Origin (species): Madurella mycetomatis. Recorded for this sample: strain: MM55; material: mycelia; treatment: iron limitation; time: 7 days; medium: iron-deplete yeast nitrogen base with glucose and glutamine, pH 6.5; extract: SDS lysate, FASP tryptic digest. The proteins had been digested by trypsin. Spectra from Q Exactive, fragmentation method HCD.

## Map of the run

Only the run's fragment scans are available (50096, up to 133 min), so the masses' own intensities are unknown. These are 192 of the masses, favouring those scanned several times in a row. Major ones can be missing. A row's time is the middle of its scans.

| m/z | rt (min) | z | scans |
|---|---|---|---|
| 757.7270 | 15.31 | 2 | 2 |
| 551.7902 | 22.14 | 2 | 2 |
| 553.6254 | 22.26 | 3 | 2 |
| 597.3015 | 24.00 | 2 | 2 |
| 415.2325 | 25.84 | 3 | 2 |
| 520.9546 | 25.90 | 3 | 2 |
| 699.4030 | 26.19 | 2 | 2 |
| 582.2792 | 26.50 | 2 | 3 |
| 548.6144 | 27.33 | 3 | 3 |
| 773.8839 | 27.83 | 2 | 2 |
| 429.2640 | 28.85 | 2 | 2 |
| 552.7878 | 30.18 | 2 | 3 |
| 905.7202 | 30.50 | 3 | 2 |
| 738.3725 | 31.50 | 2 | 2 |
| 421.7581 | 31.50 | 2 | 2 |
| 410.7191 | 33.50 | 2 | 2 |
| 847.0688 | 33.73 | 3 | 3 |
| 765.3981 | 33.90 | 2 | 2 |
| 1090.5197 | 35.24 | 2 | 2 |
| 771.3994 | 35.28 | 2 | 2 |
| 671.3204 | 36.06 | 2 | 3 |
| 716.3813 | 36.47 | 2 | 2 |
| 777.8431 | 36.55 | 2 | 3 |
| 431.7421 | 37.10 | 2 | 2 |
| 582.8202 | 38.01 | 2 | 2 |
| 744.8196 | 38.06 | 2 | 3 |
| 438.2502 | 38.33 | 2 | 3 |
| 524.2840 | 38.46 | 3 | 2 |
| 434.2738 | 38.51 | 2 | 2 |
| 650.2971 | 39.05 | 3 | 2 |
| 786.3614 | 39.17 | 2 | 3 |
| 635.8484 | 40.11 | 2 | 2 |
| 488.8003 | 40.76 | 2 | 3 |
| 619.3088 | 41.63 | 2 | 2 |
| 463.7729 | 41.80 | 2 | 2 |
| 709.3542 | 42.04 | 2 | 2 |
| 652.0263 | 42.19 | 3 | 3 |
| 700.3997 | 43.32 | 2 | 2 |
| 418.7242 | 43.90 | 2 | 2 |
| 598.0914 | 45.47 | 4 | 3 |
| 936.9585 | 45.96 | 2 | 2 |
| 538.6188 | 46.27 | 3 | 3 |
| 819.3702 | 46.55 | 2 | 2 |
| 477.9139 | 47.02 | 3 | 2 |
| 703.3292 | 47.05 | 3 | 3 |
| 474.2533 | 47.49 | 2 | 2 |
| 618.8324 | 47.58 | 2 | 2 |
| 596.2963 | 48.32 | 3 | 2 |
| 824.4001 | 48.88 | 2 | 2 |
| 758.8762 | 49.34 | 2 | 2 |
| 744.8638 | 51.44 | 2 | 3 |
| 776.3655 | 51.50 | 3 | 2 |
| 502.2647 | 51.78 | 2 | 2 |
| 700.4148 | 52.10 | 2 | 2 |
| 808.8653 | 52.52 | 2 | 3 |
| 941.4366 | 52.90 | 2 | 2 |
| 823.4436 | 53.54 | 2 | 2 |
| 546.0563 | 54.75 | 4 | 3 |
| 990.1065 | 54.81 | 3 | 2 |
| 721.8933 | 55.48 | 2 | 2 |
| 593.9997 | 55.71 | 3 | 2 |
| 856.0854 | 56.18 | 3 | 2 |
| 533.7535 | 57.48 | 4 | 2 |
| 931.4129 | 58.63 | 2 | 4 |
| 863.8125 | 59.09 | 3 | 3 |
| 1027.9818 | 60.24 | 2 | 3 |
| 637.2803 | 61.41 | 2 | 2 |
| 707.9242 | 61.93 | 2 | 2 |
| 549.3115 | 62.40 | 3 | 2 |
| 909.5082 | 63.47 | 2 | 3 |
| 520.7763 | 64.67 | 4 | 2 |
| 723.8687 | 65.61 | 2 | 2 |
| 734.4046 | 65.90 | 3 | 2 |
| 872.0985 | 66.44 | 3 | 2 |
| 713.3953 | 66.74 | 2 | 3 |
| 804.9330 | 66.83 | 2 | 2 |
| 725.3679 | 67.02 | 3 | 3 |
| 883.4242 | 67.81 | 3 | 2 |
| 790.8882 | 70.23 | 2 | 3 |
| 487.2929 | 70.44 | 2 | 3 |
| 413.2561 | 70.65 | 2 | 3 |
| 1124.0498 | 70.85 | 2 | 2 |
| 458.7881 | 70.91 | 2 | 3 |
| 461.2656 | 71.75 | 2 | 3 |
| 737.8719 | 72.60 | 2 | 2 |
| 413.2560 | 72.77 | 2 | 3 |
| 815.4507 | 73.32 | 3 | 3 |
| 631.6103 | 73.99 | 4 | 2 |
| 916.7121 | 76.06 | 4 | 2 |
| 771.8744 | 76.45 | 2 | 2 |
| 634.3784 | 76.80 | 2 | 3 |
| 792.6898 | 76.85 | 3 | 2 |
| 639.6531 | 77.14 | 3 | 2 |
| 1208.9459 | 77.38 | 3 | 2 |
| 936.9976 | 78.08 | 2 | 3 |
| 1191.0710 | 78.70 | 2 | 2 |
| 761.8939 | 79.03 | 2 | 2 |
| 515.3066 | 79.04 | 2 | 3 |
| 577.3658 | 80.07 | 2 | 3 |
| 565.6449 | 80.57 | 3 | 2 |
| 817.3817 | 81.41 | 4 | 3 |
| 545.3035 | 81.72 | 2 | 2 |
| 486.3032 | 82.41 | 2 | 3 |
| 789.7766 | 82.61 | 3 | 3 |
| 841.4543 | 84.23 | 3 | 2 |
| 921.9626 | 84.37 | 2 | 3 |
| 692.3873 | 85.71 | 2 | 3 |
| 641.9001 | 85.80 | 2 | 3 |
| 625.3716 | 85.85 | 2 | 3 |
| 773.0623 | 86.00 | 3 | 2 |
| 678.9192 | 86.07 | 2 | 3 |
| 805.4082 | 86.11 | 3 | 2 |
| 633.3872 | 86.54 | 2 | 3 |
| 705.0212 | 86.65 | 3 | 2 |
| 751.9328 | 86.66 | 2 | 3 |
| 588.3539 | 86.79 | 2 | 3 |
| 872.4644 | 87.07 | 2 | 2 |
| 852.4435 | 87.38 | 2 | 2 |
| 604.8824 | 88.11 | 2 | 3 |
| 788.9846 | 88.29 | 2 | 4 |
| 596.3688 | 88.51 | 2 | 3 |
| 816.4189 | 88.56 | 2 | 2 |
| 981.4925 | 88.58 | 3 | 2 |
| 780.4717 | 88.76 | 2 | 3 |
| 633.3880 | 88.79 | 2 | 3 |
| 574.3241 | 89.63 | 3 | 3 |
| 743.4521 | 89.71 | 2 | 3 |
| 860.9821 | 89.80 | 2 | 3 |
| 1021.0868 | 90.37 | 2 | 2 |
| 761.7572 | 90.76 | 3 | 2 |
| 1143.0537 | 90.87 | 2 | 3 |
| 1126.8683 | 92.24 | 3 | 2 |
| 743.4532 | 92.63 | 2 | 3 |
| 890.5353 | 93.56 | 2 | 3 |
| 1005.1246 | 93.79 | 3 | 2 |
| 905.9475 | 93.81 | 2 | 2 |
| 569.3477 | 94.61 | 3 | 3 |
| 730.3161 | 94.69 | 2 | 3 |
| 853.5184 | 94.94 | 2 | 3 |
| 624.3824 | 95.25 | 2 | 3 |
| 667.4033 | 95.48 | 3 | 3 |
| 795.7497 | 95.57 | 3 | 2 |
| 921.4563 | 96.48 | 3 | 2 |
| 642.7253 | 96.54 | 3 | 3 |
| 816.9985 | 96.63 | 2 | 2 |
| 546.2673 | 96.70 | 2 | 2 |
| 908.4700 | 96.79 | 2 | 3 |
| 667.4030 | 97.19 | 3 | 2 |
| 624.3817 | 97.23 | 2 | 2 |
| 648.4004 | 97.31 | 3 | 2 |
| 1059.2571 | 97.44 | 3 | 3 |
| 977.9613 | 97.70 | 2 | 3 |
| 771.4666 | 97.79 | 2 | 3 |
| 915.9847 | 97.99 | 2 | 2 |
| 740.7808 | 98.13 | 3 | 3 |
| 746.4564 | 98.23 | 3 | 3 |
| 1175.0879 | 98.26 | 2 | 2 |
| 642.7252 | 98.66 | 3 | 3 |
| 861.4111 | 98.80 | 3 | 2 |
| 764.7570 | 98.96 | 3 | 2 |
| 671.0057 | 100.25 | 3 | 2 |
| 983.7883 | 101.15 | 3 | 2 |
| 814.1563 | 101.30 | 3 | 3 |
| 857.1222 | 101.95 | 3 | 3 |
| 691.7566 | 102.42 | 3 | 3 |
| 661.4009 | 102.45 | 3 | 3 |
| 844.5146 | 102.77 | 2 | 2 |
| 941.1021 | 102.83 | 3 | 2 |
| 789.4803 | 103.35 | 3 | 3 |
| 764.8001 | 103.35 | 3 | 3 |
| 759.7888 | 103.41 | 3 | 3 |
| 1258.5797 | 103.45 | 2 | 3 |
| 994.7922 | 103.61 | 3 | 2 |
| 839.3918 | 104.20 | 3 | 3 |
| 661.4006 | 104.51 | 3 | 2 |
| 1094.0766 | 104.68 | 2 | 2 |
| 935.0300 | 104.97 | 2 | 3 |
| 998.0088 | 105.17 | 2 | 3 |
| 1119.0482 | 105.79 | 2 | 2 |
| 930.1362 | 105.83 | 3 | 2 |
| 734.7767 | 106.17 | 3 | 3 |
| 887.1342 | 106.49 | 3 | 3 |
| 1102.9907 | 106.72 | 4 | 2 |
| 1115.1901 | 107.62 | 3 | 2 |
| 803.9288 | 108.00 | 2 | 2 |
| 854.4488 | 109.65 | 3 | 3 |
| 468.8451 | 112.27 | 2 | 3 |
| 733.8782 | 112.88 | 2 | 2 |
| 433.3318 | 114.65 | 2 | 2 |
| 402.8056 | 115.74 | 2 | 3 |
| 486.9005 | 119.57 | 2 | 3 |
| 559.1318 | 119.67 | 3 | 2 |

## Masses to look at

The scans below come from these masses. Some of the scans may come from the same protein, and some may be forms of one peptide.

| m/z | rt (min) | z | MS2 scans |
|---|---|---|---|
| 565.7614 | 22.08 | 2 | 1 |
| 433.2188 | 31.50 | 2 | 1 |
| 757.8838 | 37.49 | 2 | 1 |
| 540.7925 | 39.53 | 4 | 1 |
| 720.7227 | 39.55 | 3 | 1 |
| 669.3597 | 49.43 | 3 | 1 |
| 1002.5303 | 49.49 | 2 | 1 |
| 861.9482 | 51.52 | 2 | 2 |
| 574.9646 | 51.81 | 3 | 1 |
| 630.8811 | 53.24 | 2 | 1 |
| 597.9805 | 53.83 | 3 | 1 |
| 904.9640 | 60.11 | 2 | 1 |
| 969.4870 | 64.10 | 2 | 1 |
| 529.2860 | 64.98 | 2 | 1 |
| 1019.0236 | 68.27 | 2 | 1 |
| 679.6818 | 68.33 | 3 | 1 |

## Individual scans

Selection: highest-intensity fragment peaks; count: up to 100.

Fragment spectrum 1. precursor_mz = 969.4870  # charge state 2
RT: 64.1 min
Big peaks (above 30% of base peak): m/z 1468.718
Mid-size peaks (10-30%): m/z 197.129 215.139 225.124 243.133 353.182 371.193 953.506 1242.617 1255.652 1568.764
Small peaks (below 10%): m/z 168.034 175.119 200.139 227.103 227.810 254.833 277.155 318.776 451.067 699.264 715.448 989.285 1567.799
Possible identities:
- EIQVPESAMGGVYSTLTR (confidence 90%)
Source protein: Elongation factor 2 (MMYC01_204380, A0A175W8E2)
Explained peaks: y1 at 175.119, internal VP at 197.129, a2 at 215.139, b2-18 at 225.124, internal PE at 227.103, b2 at 243.133, b3-18 at 353.182, b3 at 371.193, y9 at 953.506, y12 at 1242.617, y14 at 1468.718

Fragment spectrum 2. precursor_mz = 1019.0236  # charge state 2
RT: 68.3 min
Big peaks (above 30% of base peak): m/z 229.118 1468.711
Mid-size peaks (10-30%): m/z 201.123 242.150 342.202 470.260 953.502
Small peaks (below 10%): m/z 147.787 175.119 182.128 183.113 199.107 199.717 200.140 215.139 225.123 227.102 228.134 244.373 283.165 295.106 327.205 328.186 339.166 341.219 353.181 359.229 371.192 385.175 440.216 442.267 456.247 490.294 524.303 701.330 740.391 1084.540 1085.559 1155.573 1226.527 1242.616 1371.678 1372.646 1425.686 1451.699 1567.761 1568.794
Compared with scan 1, this peptide measures about 99.07 Da heavier. Shared peaks include that scan's y1, y12 and y14. Shifted by that mass: scan 1's b2 to 342.202 (b3 here), b3 to 470.260 (b4 here).
Possible identities:
- VEIQVPESAMGGVYSTLTR (confidence 99%)
Source protein: Elongation factor 2 (MMYC01_204380, A0A175W8E2)
Explained peaks: y1 at 175.119, internal PE-28 at 199.107, internal QV-28 at 200.140, a2 at 201.123, internal TL at 215.139, internal PE at 227.102, internal QV at 228.134, b2 at 229.118, internal IQ at 242.150, internal IQV at 341.219, b3 at 342.202, internal EIQ-18 at 353.181, internal EIQ at 371.192, a4 at 442.267, b4 at 470.260, y4 at 490.294, y6 at 740.391, b9 at 953.502, b10 at 1084.540, y11 at 1155.573, y12 at 1242.616, y14-17 at 1451.699, y14 at 1468.711, y15 at 1567.761

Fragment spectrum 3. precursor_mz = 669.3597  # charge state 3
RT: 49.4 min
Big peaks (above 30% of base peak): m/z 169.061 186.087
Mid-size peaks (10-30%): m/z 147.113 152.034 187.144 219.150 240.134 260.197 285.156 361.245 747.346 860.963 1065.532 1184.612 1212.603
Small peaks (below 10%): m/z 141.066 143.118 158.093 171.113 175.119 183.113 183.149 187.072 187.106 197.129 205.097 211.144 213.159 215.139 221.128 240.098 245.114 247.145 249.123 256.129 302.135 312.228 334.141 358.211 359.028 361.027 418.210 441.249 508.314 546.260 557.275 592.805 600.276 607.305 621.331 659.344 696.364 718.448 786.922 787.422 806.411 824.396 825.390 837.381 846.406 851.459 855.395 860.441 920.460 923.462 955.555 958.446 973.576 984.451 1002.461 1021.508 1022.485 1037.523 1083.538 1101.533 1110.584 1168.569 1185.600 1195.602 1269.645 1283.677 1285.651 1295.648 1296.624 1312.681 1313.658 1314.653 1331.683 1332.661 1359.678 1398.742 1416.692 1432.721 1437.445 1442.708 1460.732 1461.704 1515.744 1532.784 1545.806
Possible identities:
- GQVFGEEQRPGTPLFTIK at M+2 (confidence 99%)
Source protein: Elongation factor 2 (MMYC01_204380, A0A175W8E2)
Explained peaks: y1 at 147.113, a2 at 158.093, b2-17 at 169.061, b2 at 186.087, internal PGT at 256.129, y2 at 260.197, b3 at 285.156, internal FGE at 334.141, internal PLF at 358.211, y3 at 361.245, y4 at 508.314, b6-18 at 600.276, y6 at 718.448, y14^2+ at 786.922, y14^2+ M+1 at 787.422, y15-18^2+ at 851.459, y9-18 at 955.555, y9 at 973.576

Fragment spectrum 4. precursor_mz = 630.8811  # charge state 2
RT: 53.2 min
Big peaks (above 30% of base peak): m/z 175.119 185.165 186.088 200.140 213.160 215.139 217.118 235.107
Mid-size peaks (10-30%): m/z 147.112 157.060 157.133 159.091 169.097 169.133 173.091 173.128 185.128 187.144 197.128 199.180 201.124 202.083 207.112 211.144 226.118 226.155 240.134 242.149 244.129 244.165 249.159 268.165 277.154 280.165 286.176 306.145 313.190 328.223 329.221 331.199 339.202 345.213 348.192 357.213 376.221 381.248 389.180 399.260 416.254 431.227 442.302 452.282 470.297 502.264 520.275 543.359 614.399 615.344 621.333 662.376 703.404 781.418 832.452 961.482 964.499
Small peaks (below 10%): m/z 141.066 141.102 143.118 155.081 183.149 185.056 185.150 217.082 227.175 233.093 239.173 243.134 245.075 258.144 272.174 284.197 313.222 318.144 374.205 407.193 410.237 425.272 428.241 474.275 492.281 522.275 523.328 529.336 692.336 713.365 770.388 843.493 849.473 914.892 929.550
Possible identities:
- VLYAATLLAKPT (confidence 99%)
Source protein: Elongation factor 2 (MMYC01_204380, A0A175W8E2)
Explained peaks: a2 at 185.165, b2 at 213.160, y2 at 217.118, internal AAT-18 at 226.118, internal AAT at 244.129, internal ATL-18 at 268.165, internal ATL at 286.176, internal YAA at 306.145, internal LAK at 313.222, internal TLL at 328.223, y3 at 345.213, internal LYA at 348.192, internal AATL at 357.213, b3 at 376.221, internal ATLL at 399.260, internal YAAT at 407.193, y4 at 416.254, y5 at 529.336

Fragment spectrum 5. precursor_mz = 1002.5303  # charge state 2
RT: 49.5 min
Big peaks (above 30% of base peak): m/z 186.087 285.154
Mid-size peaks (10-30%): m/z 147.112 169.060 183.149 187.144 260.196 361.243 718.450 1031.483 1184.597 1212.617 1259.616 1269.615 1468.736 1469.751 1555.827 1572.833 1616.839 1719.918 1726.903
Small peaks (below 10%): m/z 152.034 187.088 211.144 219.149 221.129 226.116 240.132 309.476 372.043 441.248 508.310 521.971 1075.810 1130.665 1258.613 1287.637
Possible identities:
- GQVFGEEQRPGTPLFTIK (confidence 99%)
Source protein: Elongation factor 2 (MMYC01_204380, A0A175W8E2)
Explained peaks: y1 at 147.112, b2-17 at 169.060, internal PL-28 at 183.149, b2 at 186.087, b2 M+1 at 187.088, internal PL at 211.144, y2 at 260.196, b3 at 285.154, y3 at 361.243, y4 at 508.310, y6 at 718.450, b9 at 1031.483, y14-17 at 1555.827, y14 at 1572.833, y15 at 1719.918

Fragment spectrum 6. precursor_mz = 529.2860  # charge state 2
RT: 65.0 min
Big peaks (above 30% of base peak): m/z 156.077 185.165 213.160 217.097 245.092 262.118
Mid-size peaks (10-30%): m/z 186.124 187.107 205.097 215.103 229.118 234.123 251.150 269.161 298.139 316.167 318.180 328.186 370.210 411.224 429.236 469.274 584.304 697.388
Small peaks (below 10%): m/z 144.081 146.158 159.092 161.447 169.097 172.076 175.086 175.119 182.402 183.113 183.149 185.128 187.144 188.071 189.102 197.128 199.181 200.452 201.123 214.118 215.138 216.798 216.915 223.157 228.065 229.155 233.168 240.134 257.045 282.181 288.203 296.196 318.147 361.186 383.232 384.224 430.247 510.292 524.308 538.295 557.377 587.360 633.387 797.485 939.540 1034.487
Possible identities:
- FNVLDVTLH (confidence 99%)
Source protein: Elongation factor 2 (MMYC01_204380, A0A175W8E2)
Explained peaks: y1 at 156.077, a2 at 234.123, b2-17 at 245.092, y2-18 at 251.150, b2 at 262.118, y2 at 269.161, internal VLD at 328.186, b3 at 361.186, y3 at 370.210, internal LDVT at 429.236, y4 at 469.274, y5 at 584.304, y6 at 697.388

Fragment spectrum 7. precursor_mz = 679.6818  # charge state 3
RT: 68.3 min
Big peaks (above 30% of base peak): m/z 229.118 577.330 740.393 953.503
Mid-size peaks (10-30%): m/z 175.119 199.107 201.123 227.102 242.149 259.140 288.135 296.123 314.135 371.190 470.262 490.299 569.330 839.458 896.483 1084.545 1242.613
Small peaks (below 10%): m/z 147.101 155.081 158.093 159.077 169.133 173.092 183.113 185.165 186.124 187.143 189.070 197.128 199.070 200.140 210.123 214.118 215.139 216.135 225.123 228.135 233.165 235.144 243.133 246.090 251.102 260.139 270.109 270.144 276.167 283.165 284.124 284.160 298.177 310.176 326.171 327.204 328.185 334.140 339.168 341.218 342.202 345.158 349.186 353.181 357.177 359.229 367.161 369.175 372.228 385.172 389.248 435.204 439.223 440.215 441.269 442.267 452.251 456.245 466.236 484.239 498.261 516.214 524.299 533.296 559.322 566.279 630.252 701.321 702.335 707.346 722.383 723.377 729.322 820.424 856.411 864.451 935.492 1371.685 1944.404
The same neutral mass as scan 2, at another charge and at about the same time. Recurring here: that scan's b3, b4, b9, b10, y1, y4, y6 and y12.
Possible identities:
- VEIQVPESAMGGVYSTLTR (confidence 99%)
Source protein: Elongation factor 2 (MMYC01_204380, A0A175W8E2)
Explained peaks: y1-17 at 158.093, internal SA at 159.077, internal VP-28 at 169.133, y1 at 175.119, y3-18^2+ at 186.124, internal TL-28 at 187.143, internal MG at 189.070, internal VP at 197.128, internal PE-28 at 199.107, internal QV-28 at 200.140, a2 at 201.123, internal GGV at 214.118, internal TL at 215.139, internal EI-18 at 225.123, internal PE at 227.102, internal QV at 228.135, b2 at 229.118, internal IQ at 242.149, internal EI at 243.133, internal MGG at 246.090, internal YS at 251.102, y2-17 at 259.140, y2 at 276.167, internal PES-18 at 296.123, internal PES at 314.135, internal VPE at 326.171, internal IQV at 341.218, b3 at 342.202, internal MGGV at 345.158, internal EIQ-18 at 353.181, internal EIQ at 371.190, y3-17 at 372.228, internal PESA at 385.172, y3 at 389.248, a4 at 442.267, b4-18 at 452.251, b4 at 470.262, y4 at 490.299, internal PESAM at 516.214, y5-18 at 559.322, b5 at 569.330, y5 at 577.330, y6-18 at 722.383, y6 at 740.393, y7 at 839.458, b8-18 at 864.451, y8 at 896.483, b9-18 at 935.492, b9 at 953.503, b10 at 1084.545, y12 at 1242.613

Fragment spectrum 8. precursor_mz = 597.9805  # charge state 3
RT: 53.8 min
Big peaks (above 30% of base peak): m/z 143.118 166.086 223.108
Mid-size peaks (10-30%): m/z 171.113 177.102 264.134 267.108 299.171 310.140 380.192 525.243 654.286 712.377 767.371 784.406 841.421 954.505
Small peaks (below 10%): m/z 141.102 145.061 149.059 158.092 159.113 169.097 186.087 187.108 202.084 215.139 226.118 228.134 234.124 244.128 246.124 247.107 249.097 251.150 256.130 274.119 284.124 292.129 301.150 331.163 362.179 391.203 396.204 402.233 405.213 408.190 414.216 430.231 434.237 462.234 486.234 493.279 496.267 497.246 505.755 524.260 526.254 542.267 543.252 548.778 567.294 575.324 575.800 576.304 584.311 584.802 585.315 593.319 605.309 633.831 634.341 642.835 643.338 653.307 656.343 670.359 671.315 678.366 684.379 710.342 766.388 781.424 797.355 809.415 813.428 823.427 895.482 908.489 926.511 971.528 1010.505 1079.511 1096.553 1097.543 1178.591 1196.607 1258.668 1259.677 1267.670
Possible identities:
- AVQYLHEIKDSVVSGF (confidence 99%)
Source protein: Elongation factor 2 (MMYC01_204380, A0A175W8E2)
Explained peaks: a2 at 143.118, internal SG at 145.061, internal SV-28 at 159.113, y1 at 166.086, internal SV-18 at 169.097, b2 at 171.113, internal SV at 187.108, y2 at 223.108, internal VQ at 228.134, internal KD at 244.128, internal HE-18 at 249.097, internal LH at 251.150, internal HE at 267.108, y3-18 at 292.129, b3 at 299.171, y3 at 310.140, internal KDS at 331.163, internal LHE at 380.192, internal QYL at 405.213, internal YLH at 414.216, internal KDSV at 430.231, a4 at 434.237, b4 at 462.234, internal LHEI at 493.279, internal YLHE at 543.252, b5 at 575.324, b11-18^2+ at 633.831, b11^2+ at 642.835, b11^2+ M+1 at 643.338, a6 at 684.379, y7 at 710.342, b6 at 712.377, a7 at 813.428, b7 at 841.421, a8 at 926.511, b8 at 954.505

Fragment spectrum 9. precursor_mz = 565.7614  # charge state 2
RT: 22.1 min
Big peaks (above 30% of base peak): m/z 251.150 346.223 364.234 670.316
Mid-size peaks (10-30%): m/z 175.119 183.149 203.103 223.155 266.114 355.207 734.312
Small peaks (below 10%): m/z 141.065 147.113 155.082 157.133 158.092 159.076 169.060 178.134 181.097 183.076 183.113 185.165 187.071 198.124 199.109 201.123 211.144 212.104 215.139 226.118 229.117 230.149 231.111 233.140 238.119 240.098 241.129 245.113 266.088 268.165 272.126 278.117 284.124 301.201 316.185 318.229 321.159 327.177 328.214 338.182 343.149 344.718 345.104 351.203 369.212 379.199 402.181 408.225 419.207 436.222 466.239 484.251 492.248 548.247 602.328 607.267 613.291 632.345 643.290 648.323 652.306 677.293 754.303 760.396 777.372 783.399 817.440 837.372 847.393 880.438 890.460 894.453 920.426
Possible identities:
- EGPLGEEPM[Oxidation]R (confidence 98%)
Source protein: Elongation factor 2 (MMYC01_204380, A0A175W8E2)
Explained peaks: y1-17 at 158.092, a2 at 159.076, b2-18 at 169.060, y1 at 175.119, b2 at 187.071, b3-18 at 266.114, b3 at 284.124, y3-64 at 355.207, b4-18 at 379.199, y3-17 at 402.181, y3 at 419.207, b5-18 at 436.222, y4-64 at 484.251, y4 at 548.247, y5-64 at 613.291, y6-64 at 670.316, y5 at 677.293, y6 at 734.312, y7-64 at 783.399, y7 at 847.393

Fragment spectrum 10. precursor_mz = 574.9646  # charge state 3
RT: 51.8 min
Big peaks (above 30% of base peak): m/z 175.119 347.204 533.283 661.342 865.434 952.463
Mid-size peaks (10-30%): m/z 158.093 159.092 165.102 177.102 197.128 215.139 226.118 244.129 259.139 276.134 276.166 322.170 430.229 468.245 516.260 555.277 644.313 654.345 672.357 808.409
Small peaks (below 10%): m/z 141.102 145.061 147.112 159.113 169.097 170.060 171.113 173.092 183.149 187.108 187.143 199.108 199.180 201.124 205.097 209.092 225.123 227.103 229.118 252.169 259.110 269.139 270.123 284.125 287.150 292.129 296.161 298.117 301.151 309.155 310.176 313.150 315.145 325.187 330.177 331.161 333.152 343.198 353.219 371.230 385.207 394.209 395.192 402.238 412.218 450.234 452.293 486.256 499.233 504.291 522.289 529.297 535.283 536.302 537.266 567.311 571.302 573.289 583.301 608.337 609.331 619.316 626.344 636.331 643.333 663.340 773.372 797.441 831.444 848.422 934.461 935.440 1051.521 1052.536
Possible identities:
- EIKDSVVSGFQWATR (confidence 99%)
Source protein: Elongation factor 2 (MMYC01_204380, A0A175W8E2)
Explained peaks: internal SG at 145.061, y1-17 at 158.093, immonium W at 159.092, internal SV-28 at 159.113, y3-18^2+ at 165.102, internal SV-18 at 169.097, internal AT at 173.092, y1 at 175.119, internal GF-28 at 177.102, internal SV at 187.108, internal GF at 205.097, a2 at 215.139, b2-18 at 225.123, internal KD at 244.129, y2-17 at 259.139, internal FQ at 276.134, y2 at 276.166, b5^2+ at 287.150, internal SGF at 292.129, internal KDS-18 at 313.150, internal QW at 315.145, y5-18^2+ at 322.170, y3-17 at 330.177, internal KDS at 331.161, internal VVSG at 343.198, y3 at 347.204, b3-18 at 353.219, b3 at 371.230, internal KDSV at 430.229, b4-18 at 468.245, b4 at 486.256, y4-17 at 516.260, y4 at 533.283, b5-18 at 555.277, b5 at 573.289, y11^2+ at 619.316, y5-18 at 643.333, y5-17 at 644.313, b6-18 at 654.345, y5 at 661.342, b6 at 672.357, y6 at 808.409, y7 at 865.434, y8-18 at 934.461, y8-17 at 935.440, y8 at 952.463

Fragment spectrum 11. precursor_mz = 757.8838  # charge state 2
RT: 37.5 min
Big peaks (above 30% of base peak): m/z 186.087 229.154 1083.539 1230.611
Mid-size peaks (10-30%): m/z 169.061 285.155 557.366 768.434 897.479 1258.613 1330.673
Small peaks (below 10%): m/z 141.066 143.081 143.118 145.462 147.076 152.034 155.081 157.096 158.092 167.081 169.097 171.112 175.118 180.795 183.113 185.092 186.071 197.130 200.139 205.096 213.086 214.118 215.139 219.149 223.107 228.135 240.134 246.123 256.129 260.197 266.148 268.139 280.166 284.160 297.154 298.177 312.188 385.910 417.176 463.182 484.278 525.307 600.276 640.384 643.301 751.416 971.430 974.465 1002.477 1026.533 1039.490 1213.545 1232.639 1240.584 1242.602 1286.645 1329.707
Against scan 5, this peptide measures about 489.29 Da lighter. Recurring here: scan 5's b2 and b3. Shifted by that mass: scan 5's y6 to 229.154 (y2 here), y14 to 1083.539 (y10 here), y15 to 1230.611 (y11 here).
Possible identities:
- GQVFGEEQRPGTPL (confidence 99%)
Source protein: Elongation factor 2 (MMYC01_204380, A0A175W8E2)
Explained peaks: internal PG at 155.081, a2 at 158.092, b2-17 at 169.061, b2 at 186.087, internal QV-28 at 200.139, internal FG at 205.096, internal QV at 228.135, y2 at 229.154, internal PGT at 256.129, b3 at 285.155, y3-18 at 312.188, internal FGEE at 463.182, y5 at 484.278, b6-18 at 600.276, y6 at 640.384, y7-17 at 751.416, y7 at 768.434, y8 at 897.479, y9 at 1026.533, y10 at 1083.539, y11 at 1230.611

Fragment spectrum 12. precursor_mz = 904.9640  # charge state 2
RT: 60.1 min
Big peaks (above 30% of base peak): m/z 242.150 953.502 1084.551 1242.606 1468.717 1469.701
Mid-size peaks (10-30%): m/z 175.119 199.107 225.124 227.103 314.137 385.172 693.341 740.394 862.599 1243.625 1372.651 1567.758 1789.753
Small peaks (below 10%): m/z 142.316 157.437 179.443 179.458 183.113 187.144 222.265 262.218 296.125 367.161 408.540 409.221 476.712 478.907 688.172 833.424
Against scan 1, this peptide measures about 129.05 Da lighter. The peaks in common include scan 1's y1, y9, y12 and y14. Moved by the same mass: that scan's b3 to 242.150 (b2 here).
Possible identities:
- IQVPESAMGGVYSTLTR (confidence 90%)
Source protein: Elongation factor 2 (MMYC01_204380, A0A175W8E2)
Explained peaks: y1 at 175.119, internal PE-28 at 199.107, b2-17 at 225.124, internal PE at 227.103, b2 at 242.150, internal PES-18 at 296.125, internal PES at 314.137, internal PESA at 385.172, y6 at 740.394, y9 at 953.502, y10 at 1084.551, y12 at 1242.606, y14 at 1468.717, y15 at 1567.758

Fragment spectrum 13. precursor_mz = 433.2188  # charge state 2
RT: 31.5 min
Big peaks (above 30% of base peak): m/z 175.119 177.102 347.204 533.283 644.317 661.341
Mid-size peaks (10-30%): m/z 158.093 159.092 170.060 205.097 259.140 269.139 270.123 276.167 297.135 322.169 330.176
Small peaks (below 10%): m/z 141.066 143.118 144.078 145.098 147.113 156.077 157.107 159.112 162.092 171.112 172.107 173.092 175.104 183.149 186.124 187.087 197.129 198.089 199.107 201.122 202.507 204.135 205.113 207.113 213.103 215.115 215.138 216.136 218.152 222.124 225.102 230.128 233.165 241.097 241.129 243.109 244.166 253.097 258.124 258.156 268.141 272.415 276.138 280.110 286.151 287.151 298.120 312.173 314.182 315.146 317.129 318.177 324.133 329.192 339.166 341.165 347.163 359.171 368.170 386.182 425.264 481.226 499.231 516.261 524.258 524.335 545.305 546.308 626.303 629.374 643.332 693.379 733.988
Against scan 10, this peptide measures about 857.45 Da lighter. Shared peaks include scan 10's y1, y2, y3, y4 and y5.
Possible identities:
- GFQWATR (confidence 99%)
Source protein: Elongation factor 2 (MMYC01_204380, A0A175W8E2)
Explained peaks: internal AT-28 at 145.098, y1-18 at 157.107, y1-17 at 158.093, immonium W at 159.092, internal AT at 173.092, y1 at 175.119, a2 at 177.102, b2-18 at 187.087, b2 at 205.097, internal WA-28 at 230.128, internal WA at 258.124, y2-18 at 258.156, y2-17 at 259.140, y2 at 276.167, b3-18 at 315.146, y5-18^2+ at 322.169, y3-18 at 329.192, y3-17 at 330.176, y3 at 347.204, internal WAT at 359.171, internal QWA at 386.182, y4-17 at 516.261, y4 at 533.283, y5-18 at 643.332, y5-17 at 644.317, y5 at 661.341

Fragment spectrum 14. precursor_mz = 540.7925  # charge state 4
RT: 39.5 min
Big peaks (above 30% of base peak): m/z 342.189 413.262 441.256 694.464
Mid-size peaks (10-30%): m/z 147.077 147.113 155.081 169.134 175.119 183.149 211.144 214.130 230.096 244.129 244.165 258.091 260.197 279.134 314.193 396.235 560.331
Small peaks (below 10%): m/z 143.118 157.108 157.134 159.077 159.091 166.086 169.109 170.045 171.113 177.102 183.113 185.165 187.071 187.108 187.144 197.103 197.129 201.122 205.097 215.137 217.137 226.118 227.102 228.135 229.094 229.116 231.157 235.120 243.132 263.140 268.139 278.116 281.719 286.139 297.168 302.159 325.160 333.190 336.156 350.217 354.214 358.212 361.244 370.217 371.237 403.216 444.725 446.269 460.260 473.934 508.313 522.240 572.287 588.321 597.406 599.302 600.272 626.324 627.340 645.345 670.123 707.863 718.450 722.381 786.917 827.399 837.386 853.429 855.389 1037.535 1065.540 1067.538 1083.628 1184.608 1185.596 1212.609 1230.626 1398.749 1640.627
Compared with scan 5, the neutral mass is about 156.09 Da heavier. The peaks in common include that scan's y1, y2, y3, y4 and y6. Shifted by that mass: that scan's b2 to 342.189 (b3 here), b3 to 441.256 (b4 here).
Possible identities:
- RGQVFGEEQRPGTPLFTIK (confidence 99%)
Source protein: Elongation factor 2 (MMYC01_204380, A0A175W8E2)
Explained peaks: y1 at 147.113, b2-17 at 197.103, b2 at 214.130, y2 at 260.197, a3 at 314.193, b3-17 at 325.160, b3 at 342.189, internal PLF at 358.212, y3 at 361.244, a4 at 413.262, b4 at 441.256, y4 at 508.313, a5 at 560.331, b5 at 588.321, b6-18 at 627.340, b6 at 645.345, y6 at 718.450, y14^2+ at 786.917

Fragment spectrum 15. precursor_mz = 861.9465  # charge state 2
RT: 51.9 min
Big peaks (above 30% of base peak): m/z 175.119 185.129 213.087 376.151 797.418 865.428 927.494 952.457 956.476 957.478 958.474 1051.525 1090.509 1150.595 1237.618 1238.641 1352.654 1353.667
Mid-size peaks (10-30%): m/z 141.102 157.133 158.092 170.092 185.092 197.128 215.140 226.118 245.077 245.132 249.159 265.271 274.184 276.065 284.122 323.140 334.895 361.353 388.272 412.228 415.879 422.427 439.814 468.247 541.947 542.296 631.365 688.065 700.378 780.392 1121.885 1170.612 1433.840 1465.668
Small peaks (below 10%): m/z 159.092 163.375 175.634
Same neutral mass as scan 10, in a different charge state and at about the same time. The peaks in common include scan 10's y1, y7 and y8.
Possible identities:
- EIKDSVVSGFQWATR (confidence 99%)
Source protein: Elongation factor 2 (MMYC01_204380, A0A175W8E2)
Explained peaks: y1-17 at 158.092, immonium W at 159.092, y1 at 175.119, a2 at 215.140, b4-18 at 468.247, y14^2+ at 797.418, y7 at 865.428, y8 at 952.457, y9 at 1051.525, y10 at 1150.595, y11 at 1237.618, y12 at 1352.654, y12 M+1 at 1353.667

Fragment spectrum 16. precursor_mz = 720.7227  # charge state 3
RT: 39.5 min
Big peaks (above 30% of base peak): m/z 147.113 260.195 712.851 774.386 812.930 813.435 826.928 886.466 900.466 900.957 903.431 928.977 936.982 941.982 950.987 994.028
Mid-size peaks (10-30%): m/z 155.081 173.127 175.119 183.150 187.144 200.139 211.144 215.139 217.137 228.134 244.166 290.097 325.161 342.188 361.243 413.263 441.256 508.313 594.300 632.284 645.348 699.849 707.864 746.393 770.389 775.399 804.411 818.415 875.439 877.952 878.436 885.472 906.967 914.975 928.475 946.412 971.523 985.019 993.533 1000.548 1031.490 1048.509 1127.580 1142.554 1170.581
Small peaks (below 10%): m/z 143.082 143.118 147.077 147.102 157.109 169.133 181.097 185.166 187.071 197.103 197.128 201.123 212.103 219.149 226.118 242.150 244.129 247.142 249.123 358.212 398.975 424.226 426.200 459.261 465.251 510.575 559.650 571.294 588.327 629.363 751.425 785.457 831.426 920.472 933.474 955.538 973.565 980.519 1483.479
The same neutral mass as scan 14, in a different charge state and at about the same time. The peaks in common include that scan's b3, b4, b5, b6, y1, y2, y3 and y4.
Possible identities:
- RGQVFGEEQRPGTPLFTIK (confidence 99%)
Source protein: Elongation factor 2 (MMYC01_204380, A0A175W8E2)
Explained peaks: y1 at 147.113, b2-17 at 197.103, y2 at 260.195, b3-17 at 325.161, b3 at 342.188, internal PLF at 358.212, y3 at 361.243, a4 at 413.263, b4-17 at 424.226, b4 at 441.256, internal TPLF at 459.261, y4 at 508.313, b5-17 at 571.294, b5 at 588.327, b10^2+ at 594.300, y11^2+ at 629.363, b6 at 645.348, b13-18^2+ at 712.851, a7 at 746.393, b14^2+ at 770.389, b7 at 774.386, b15-17^2+ at 818.415, b15^2+ at 826.928, a8 at 875.439, b16^2+ at 900.466, b8 at 903.431, b17-18^2+ at 941.982, b17^2+ at 950.987, y9 at 973.565, y18-18^2+ at 993.533, y18-17^2+ at 994.028, b9 at 1031.490, b10-17 at 1170.581

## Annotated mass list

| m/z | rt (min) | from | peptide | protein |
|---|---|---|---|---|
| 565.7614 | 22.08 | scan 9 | EGPLGEEPM[Oxidation]R | Elongation factor 2 (A0A175W8E2) |
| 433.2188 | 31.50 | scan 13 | GFQWATR | Elongation factor 2 (A0A175W8E2) |
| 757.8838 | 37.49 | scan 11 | GQVFGEEQRPGTPL | Elongation factor 2 (A0A175W8E2) |
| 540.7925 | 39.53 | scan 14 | RGQVFGEEQRPGTPLFTIK | Elongation factor 2 (A0A175W8E2) |
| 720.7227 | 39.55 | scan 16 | RGQVFGEEQRPGTPLFTIK | Elongation factor 2 (A0A175W8E2) |
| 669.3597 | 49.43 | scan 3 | GQVFGEEQRPGTPLFTIK at M+2 | Elongation factor 2 (A0A175W8E2) |
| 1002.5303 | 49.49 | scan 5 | GQVFGEEQRPGTPLFTIK | Elongation factor 2 (A0A175W8E2) |
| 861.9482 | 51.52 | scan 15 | EIKDSVVSGFQWATR | Elongation factor 2 (A0A175W8E2) |
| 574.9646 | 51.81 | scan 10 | EIKDSVVSGFQWATR | Elongation factor 2 (A0A175W8E2) |
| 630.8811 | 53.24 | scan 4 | VLYAATLLAKPT | Elongation factor 2 (A0A175W8E2) |
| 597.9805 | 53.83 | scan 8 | AVQYLHEIKDSVVSGF | Elongation factor 2 (A0A175W8E2) |
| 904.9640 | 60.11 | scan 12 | IQVPESAMGGVYSTLTR | Elongation factor 2 (A0A175W8E2) |
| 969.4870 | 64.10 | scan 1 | EIQVPESAMGGVYSTLTR | Elongation factor 2 (A0A175W8E2) |
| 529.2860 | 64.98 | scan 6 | FNVLDVTLH | Elongation factor 2 (A0A175W8E2) |
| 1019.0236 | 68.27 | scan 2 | VEIQVPESAMGGVYSTLTR | Elongation factor 2 (A0A175W8E2) |
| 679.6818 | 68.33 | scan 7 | VEIQVPESAMGGVYSTLTR | Elongation factor 2 (A0A175W8E2) |

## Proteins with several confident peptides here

- Scans 1, 2, 3, 4, 5, 6, 7, 8, 9, 10, 11, 12, 13, 14, 15 and 16: 12 peptides of Elongation factor 2 (MMYC01_204380, A0A175W8E2). These scans cover residues 653-683, 687-695, 713-724, 732-750 and 752-770 of its 846 residues.